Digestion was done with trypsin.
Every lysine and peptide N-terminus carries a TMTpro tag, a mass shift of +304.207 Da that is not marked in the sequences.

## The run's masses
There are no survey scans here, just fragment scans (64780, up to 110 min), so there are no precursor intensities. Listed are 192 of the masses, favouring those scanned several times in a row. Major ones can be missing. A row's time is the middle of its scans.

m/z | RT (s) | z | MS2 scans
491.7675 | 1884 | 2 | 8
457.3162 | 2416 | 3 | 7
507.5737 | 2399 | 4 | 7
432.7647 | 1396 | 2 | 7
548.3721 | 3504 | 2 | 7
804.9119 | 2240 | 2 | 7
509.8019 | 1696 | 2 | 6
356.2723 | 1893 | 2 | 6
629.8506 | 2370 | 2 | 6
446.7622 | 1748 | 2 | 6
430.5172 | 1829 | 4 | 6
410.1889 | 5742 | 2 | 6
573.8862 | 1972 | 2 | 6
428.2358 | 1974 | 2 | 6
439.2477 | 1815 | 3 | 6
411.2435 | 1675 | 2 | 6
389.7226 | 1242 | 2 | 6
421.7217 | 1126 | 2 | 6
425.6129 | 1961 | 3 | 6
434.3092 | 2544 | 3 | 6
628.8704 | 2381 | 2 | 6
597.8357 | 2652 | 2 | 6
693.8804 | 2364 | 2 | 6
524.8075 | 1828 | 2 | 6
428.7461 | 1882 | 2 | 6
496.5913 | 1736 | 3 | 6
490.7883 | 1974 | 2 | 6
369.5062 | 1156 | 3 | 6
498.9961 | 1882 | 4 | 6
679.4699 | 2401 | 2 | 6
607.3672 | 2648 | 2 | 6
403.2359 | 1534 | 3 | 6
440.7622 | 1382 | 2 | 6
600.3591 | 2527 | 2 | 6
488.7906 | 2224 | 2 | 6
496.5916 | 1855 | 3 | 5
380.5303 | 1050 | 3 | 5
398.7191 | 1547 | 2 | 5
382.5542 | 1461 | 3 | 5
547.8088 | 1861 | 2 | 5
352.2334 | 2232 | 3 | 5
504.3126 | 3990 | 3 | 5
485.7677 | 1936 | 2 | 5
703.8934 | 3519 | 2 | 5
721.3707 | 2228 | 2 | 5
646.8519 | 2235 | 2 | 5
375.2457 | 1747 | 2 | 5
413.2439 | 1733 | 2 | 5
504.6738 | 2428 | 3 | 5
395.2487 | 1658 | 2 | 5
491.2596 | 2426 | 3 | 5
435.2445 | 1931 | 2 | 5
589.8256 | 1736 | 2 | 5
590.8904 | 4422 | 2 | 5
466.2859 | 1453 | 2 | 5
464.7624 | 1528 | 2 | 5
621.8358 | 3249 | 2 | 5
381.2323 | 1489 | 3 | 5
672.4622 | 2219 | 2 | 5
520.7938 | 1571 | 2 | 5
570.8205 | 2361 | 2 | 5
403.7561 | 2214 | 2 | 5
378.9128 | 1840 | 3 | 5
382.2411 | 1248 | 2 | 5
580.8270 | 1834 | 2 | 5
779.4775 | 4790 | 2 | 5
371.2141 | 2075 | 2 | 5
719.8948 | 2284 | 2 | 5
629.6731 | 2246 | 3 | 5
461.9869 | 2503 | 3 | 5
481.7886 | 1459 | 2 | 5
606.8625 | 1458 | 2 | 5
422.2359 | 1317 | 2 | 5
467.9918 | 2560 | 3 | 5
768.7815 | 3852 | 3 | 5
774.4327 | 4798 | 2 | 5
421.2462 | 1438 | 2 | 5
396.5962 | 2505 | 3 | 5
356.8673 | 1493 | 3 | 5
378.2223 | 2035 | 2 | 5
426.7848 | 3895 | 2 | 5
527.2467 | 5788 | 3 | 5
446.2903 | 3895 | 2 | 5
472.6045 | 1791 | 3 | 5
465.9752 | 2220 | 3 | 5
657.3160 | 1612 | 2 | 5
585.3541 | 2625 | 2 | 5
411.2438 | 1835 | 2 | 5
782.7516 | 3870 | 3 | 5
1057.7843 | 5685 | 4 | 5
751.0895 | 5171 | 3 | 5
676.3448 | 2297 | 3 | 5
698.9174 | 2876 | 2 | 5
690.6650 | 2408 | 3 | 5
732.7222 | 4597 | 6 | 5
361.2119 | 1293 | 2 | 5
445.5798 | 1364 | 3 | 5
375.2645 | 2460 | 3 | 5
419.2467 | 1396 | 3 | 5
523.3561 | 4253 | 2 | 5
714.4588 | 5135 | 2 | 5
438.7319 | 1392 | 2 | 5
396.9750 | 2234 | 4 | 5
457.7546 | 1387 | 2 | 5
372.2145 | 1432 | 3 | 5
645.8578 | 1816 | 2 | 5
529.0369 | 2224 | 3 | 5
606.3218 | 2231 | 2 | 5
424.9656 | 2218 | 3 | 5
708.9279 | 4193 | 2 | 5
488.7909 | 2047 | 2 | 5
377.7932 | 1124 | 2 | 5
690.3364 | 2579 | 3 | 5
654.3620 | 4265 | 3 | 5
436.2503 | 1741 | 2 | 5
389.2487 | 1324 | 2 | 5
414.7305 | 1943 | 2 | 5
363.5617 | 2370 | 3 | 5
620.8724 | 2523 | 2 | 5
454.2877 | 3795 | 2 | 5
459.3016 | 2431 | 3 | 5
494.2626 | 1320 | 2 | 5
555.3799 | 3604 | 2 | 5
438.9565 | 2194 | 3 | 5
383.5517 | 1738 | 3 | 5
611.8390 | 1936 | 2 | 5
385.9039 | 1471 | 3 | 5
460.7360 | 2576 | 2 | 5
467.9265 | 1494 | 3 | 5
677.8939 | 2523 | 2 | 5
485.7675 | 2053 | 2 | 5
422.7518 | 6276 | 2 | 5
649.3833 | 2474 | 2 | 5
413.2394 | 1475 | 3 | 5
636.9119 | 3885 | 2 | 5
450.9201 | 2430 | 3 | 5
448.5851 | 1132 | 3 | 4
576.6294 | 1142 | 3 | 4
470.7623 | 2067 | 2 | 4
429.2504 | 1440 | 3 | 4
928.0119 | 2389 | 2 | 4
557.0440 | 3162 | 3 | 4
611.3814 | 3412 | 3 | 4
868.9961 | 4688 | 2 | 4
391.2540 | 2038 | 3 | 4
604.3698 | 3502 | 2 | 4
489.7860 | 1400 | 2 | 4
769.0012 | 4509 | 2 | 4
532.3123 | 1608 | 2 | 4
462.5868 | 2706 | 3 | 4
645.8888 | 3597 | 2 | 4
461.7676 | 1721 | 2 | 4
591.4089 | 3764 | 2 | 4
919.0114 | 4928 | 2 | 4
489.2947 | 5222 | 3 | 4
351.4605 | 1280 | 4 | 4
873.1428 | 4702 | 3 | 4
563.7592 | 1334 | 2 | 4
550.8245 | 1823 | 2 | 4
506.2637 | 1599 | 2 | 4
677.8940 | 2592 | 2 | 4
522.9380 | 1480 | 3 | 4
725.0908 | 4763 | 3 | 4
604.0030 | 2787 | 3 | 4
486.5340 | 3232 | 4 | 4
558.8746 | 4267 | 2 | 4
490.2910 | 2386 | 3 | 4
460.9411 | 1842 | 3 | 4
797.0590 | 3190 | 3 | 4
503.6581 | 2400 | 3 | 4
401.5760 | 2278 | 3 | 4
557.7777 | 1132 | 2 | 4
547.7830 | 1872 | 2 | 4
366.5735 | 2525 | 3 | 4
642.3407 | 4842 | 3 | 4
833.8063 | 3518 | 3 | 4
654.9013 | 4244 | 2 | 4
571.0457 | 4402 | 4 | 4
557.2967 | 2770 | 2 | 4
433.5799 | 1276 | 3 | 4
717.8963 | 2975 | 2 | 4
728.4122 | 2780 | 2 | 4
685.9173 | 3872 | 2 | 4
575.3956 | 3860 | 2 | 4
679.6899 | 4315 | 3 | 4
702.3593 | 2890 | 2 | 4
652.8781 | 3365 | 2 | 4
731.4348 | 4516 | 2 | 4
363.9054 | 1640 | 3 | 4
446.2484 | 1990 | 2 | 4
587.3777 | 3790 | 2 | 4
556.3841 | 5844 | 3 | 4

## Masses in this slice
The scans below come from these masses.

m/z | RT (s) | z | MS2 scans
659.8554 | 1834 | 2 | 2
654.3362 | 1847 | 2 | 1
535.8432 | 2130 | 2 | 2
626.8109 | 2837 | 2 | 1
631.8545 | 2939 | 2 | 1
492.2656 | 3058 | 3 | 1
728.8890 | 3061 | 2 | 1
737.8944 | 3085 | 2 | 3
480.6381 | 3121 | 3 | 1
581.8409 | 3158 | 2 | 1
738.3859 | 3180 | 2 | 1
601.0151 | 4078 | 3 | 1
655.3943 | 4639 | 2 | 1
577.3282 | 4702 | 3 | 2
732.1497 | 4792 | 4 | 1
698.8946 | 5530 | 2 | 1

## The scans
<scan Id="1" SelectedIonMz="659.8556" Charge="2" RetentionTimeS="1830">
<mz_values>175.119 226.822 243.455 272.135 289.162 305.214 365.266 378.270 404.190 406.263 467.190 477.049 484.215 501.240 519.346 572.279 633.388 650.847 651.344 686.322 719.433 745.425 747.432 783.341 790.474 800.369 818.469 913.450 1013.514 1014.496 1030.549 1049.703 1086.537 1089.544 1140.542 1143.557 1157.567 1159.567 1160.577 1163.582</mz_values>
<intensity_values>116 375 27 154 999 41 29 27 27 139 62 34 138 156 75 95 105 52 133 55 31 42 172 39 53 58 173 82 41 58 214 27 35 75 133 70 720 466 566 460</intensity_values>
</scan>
Match: TINNAPDNR, probability 0.99
Identified fragments:
y_1: 175.119
y_2-NH3: 272.135
y_2: 289.162
cleaved tag: 305.214
a_1: 378.270
y_3: 404.190
b_1: 406.263
y_4-NH3: 484.215
y_4: 501.240
b_2: 519.346
y_5: 572.279
b_3: 633.388
prec-H2O++: 650.847
prec-NH3++: 651.344
y_6: 686.322
a_4: 719.433
b_4: 747.432
y_7-NH3: 783.341
a_5: 790.474
y_7: 800.369
b_5: 818.469
y_8: 913.450
b_7-NH3: 1013.514
b_7: 1030.549

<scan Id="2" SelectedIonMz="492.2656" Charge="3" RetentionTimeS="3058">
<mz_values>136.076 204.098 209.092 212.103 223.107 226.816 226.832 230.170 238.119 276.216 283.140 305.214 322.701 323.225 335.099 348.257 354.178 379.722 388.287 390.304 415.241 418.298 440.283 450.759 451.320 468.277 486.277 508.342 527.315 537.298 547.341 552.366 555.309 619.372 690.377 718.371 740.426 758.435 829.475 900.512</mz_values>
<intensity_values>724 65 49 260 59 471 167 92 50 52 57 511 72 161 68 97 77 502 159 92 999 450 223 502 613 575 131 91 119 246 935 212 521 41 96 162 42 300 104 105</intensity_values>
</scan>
Match: IEPNAAAAATGAN, probability 0.99
Identified fragments:
y_2: 204.098
internal-PNA: 283.140
cleaved tag: 305.214
internal-PNAA: 354.178
a_1: 390.304
b_1: 418.298
b_2: 547.341
b_4-H2O: 740.426
b_4: 758.435
b_5: 829.475
b_6: 900.512

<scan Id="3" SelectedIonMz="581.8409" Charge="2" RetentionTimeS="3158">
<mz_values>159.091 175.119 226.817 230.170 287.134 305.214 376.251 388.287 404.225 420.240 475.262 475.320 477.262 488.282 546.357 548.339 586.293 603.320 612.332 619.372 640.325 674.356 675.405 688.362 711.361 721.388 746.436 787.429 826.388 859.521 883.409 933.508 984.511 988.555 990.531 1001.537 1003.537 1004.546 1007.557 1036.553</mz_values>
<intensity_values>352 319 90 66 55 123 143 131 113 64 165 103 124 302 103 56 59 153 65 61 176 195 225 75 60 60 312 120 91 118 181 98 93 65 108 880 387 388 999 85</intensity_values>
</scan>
Match: AVAEALER, probability 0.99
Identified fragments:
y_1: 175.119
y_2-NH3: 287.134
cleaved tag: 305.214
b_1: 376.251
b_2: 475.320
y_4: 488.282
b_3: 546.357
b_4: 675.405
y_6: 688.362
b_5: 746.436
y_7: 787.429
b_6: 859.521
b_7: 988.555
Apparently also in the isolation window: DGYADGWAQAGTAR (3+), giving y_4 404.225, y_5 475.262, b_2 477.262, y_6 603.320, b_3 640.325, y_7 674.356, b_4 711.361, b_5 826.388, b_6 883.409

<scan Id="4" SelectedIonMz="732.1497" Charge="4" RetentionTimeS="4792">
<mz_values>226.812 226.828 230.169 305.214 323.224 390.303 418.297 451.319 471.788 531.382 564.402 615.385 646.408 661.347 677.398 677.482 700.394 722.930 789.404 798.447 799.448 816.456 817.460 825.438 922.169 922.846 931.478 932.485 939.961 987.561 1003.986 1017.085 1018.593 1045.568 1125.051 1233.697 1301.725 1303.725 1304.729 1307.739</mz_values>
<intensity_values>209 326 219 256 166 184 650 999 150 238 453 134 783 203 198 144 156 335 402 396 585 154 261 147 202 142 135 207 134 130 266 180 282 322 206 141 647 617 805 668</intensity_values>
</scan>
Match: GPSDQPLDEALAHNEQLEILK, probability 0.90
Identified fragments:
cleaved tag: 305.214
y_1: 451.319
y_2: 564.402
b_4: 661.347
y_3: 677.482
b_5: 789.404
b_15++: 939.961
b_16++: 1003.986
b_18++: 1125.051

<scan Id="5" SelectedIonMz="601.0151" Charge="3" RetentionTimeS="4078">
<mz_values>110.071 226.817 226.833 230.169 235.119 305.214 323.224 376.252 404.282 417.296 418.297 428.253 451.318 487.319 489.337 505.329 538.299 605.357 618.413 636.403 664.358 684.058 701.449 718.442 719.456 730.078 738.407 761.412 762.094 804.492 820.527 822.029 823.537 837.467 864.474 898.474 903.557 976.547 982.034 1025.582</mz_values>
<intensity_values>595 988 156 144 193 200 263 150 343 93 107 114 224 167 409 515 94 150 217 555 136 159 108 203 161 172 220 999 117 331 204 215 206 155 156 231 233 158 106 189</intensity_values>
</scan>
Match: AIFPAVHPLTSTSR, probability 0.99
Identified fragments:
immonium H: 110.071
cleaved tag: 305.214
b_1: 376.252
b_2: 489.337
b_3: 636.403
y_6: 664.358
y_7: 761.412
b_5: 804.492
y_8: 898.474
b_6: 903.557

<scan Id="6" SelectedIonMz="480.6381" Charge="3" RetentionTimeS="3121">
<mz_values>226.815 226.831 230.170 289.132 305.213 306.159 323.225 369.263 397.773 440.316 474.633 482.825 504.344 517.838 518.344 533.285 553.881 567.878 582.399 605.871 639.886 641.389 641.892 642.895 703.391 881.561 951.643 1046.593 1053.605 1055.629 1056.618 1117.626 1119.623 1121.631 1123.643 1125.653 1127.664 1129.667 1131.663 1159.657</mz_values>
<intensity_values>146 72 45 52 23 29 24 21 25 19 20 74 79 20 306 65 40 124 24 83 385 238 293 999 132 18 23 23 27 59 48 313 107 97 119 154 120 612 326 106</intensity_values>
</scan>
Match: KGLGAVMR, probability 0.99
Identified fragments:
y_2-NH3: 289.132
cleaved tag: 305.213
y_2: 306.159
b_1++: 369.263
b_2++: 397.773
prec-H2O+++: 474.633
b_4++: 482.825
b_5++: 518.344
y_5: 533.285
b_6++: 567.878
y_7: 703.391

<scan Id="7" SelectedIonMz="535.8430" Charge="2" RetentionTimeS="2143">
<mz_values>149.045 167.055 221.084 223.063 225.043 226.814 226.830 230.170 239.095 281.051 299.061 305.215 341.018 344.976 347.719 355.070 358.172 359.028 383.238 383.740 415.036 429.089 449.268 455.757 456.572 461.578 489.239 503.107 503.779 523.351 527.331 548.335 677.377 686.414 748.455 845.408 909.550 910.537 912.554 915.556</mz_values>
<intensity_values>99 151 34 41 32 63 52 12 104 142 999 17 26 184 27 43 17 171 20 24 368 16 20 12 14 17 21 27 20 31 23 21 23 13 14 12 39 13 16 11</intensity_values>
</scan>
Match: none found

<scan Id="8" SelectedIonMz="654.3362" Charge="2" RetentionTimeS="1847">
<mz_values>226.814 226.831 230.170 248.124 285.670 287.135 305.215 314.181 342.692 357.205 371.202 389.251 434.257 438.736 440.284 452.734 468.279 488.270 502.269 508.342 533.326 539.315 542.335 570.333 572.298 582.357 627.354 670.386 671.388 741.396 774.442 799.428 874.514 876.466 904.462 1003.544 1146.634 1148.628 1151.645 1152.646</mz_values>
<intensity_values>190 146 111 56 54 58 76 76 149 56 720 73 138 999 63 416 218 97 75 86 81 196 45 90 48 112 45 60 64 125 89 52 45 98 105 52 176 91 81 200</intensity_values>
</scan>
Match: AGHGGGYVGTQ, probability 0.99
Identified fragments:
y_2: 248.124
y_3-H2O: 287.135
cleaved tag: 305.215
b_5++: 342.692
b_6++: 371.202
b_7++: 452.734
b_8++: 502.269
a_3: 542.335
b_3: 570.333
b_10-H2O++: 572.298
b_4: 627.354
b_6: 741.396
a_7: 876.466
b_7: 904.462

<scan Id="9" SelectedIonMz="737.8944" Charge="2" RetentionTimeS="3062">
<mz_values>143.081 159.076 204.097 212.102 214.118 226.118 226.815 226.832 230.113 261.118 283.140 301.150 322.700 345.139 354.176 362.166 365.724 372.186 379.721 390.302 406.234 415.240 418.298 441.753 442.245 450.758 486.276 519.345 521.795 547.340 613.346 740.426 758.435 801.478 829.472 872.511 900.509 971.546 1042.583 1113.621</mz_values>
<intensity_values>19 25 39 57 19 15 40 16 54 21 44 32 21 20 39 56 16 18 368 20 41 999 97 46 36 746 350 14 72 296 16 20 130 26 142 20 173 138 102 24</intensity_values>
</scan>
Same neutral mass as scan 2, in a different charge state and at about the same time. Recurring here: scan 2's b_1, b_2, b_4, b_5, b_6 and y_2.
Match: IEPNAAAAATGAN, probability 0.99
Identified fragments:
y_2: 204.097
internal-ATG-H2O: 212.102
internal-AAA: 214.118
internal-ATG: 230.113
y_3: 261.118
internal-PNA: 283.140
internal-AATG: 301.150
y_4-NH3: 345.139
internal-PNAA: 354.176
y_4: 362.166
a_1: 390.302
b_1: 418.298
a_2: 519.345
b_2: 547.340
b_4-H2O: 740.426
b_4: 758.435
a_5: 801.478
b_5: 829.472
a_6: 872.511
b_6: 900.509
b_7: 971.546
b_8: 1042.583
b_9: 1113.621

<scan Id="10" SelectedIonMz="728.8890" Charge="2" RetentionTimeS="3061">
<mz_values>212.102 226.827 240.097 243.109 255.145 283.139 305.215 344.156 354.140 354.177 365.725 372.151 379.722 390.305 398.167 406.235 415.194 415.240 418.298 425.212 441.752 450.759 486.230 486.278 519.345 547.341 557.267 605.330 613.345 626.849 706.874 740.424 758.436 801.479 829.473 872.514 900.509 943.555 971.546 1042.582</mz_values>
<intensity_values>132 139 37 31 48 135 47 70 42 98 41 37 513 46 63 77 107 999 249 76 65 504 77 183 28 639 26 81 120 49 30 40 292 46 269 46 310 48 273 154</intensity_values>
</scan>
Relative to scan 9, the neutral mass is about 18.01 Da lighter. Recurring here: that scan's b_1, b_2, b_4, b_5, b_6, b_7 and b_8. Moved by the same mass: scan 9's y_4 to 344.156.
Match: IEPNAAAAAT[Dehydrated]GAN, probability 0.80
Identified fragments:
internal-PN: 212.102
y_3-H2O: 243.109
internal-PNA: 283.139
cleaved tag: 305.215
y_4: 344.156
internal-PNAA: 354.177
a_1: 390.305
y_5-NH3: 398.167
y_5: 415.194
b_1: 418.298
internal-PNAAA: 425.212
y_6: 486.230
a_2: 519.345
b_2: 547.341
y_7: 557.267
b_4-H2O: 740.424
b_4: 758.436
a_5: 801.479
b_5: 829.473
a_6: 872.514
b_6: 900.509
a_7: 943.555
b_7: 971.546
b_8: 1042.582

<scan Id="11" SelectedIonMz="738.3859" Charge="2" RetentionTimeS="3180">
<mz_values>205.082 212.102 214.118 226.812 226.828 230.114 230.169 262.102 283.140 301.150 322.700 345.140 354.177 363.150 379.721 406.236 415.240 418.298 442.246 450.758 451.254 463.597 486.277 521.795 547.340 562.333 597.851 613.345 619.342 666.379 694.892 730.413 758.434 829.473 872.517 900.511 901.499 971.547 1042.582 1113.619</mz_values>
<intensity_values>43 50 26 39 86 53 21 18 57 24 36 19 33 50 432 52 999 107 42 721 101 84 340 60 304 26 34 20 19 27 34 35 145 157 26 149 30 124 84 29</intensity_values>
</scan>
Compared with scan 2, the neutral mass is about 0.98 Da heavier. Shared peaks include that scan's b_1, b_2, b_4, b_5 and b_6. Shifted by that mass: that scan's y_2 to 205.082.
Match: IEPNAAAAATGAN[Deamidated], probability 0.98
Identified fragments:
y_2: 205.082
internal-ATG-H2O: 212.102
internal-AAA: 214.118
internal-ATG: 230.114
y_3: 262.102
internal-PNA: 283.140
internal-AATG: 301.150
y_4-H2O: 345.140
internal-PNAA: 354.177
y_4: 363.150
b_1: 418.298
b_2: 547.340
b_4: 758.434
b_5: 829.473
a_6: 872.517
b_6: 900.511
b_7: 971.547
b_8: 1042.582
b_9: 1113.619

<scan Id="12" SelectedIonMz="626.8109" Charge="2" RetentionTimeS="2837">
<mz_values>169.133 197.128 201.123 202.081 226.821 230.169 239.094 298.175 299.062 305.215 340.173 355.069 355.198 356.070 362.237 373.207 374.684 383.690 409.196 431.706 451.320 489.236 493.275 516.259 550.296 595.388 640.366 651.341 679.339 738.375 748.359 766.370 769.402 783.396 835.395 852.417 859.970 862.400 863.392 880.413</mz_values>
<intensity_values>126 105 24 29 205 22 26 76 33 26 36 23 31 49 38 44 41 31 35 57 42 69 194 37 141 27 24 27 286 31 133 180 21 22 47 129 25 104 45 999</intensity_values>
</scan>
Match: GMGESNPVTG, probability 0.99
Identified fragments:
internal-PV-CO: 169.133
internal-PV: 197.128
internal-VT: 201.123
internal-SN: 202.081
internal-PVT: 298.175
cleaved tag: 305.215
y_4-H2O: 355.198
b_1: 362.237
y_4: 373.207
b_2: 493.275
b_3: 550.296
a_4: 651.341
b_4: 679.339
a_5: 738.375
b_5-H2O: 748.359
b_5: 766.370
a_6: 852.417
b_6-H2O: 862.400
b_6-NH3: 863.392
b_6: 880.413

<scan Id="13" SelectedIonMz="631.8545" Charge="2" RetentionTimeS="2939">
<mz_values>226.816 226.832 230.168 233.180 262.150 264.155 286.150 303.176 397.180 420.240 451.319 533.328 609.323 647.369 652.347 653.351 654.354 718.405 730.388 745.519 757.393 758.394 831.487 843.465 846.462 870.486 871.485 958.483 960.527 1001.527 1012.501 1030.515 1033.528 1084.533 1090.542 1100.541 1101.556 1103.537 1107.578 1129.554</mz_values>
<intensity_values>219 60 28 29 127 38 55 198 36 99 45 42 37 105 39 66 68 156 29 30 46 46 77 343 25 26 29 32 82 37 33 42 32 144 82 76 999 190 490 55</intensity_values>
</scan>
Match: DLNAIEQR, probability 0.99
Identified fragments:
y_2-NH3: 286.150
y_2: 303.176
b_1: 420.240
b_2: 533.328
b_3: 647.369
b_4: 718.405
y_6: 730.388
b_5: 831.487
y_7: 843.465
b_6: 960.527

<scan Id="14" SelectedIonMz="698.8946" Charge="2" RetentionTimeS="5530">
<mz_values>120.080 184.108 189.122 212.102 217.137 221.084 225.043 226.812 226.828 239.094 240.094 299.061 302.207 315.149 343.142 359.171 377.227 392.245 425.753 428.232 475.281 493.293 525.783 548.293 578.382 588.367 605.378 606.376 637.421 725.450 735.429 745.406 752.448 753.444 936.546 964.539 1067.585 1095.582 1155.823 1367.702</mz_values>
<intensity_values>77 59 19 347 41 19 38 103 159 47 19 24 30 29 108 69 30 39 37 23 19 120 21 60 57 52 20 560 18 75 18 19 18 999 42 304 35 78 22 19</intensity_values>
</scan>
Match: STIFPNMIGL, probability 0.99
Identified fragments:
immonium F: 120.080
internal-PN-CO: 184.108
y_2: 189.122
internal-PN: 212.102
y_3: 302.207
internal-PNM: 343.142
internal-FPN: 359.171
b_1: 392.245
b_2-H2O: 475.281
b_2: 493.293
a_3: 578.382
b_3-H2O: 588.367
b_3: 606.376
a_4: 725.450
b_4-H2O: 735.429
b_4: 753.444
a_6: 936.546
b_6: 964.539
a_7: 1067.585
b_7: 1095.582

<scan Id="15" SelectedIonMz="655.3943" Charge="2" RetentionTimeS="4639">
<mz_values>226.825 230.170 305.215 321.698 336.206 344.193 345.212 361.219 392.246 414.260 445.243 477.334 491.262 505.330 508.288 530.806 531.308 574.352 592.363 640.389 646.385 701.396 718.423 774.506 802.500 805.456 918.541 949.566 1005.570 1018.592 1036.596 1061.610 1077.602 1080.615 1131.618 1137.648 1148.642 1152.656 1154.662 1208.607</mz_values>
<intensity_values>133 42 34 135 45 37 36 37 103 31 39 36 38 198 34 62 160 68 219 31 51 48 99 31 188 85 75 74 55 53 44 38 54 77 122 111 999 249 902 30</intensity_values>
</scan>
Match: SLSPLFSVR, probability 0.99
Identified fragments:
cleaved tag: 305.215
y_3-NH3: 344.193
y_3: 361.219
b_1: 392.246
internal-SPLF: 445.243
a_2: 477.334
y_4-NH3: 491.262
b_2: 505.330
y_4: 508.288
b_3-H2O: 574.352
b_3: 592.363
prec-H2O++: 646.385
y_6-NH3: 701.396
y_6: 718.423
a_5: 774.506
b_5: 802.500
y_7: 805.456
y_8: 918.541
b_6: 949.566
b_7-H2O: 1018.592
b_7: 1036.596

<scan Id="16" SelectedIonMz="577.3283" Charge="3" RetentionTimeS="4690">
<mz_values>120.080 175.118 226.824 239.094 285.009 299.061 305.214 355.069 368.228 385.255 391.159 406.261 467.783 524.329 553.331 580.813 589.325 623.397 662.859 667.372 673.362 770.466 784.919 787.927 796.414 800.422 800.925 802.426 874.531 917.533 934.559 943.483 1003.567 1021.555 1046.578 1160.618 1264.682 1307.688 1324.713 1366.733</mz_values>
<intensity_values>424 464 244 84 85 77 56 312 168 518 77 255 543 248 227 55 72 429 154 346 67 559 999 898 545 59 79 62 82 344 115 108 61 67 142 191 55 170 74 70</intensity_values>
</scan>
Match: TFNEFFVRPLR, probability 0.99
Identified fragments:
immonium F: 120.080
y_1: 175.118
cleaved tag: 305.214
y_3-NH3: 368.228
y_3: 385.255
internal-FNE: 391.159
b_1: 406.261
y_7++: 467.783
y_4-NH3: 524.329
b_2: 553.331
y_9-NH3++: 580.813
y_9++: 589.325
y_5-NH3: 623.397
y_10++: 662.859
b_3: 667.372
b_8++: 673.362
y_6-NH3: 770.466
b_4: 796.414
y_7-NH3: 917.533
y_7: 934.559
b_5: 943.483
y_8-NH3: 1046.578
y_9-NH3: 1160.618
y_10-NH3: 1307.688
y_10: 1324.713

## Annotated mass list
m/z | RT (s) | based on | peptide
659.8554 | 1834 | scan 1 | TINNAPDNR
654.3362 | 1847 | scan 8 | AGHGGGYVGTQ
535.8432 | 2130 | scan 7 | no label
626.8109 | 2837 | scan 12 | GMGESNPVTG
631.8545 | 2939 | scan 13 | DLNAIEQR
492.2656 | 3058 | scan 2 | IEPNAAAAATGAN
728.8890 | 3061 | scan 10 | IEPNAAAAAT[Dehydrated]GAN (uncertain)
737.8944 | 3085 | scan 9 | IEPNAAAAATGAN
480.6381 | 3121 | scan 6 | KGLGAVMR
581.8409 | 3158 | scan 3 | AVAEALER
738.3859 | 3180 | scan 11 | IEPNAAAAATGAN[Deamidated]
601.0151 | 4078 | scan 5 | AIFPAVHPLTSTSR
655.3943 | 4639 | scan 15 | SLSPLFSVR
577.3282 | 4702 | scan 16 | TFNEFFVRPLR
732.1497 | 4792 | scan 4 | GPSDQPLDEALAHNEQLEILK
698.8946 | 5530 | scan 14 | STIFPNMIGL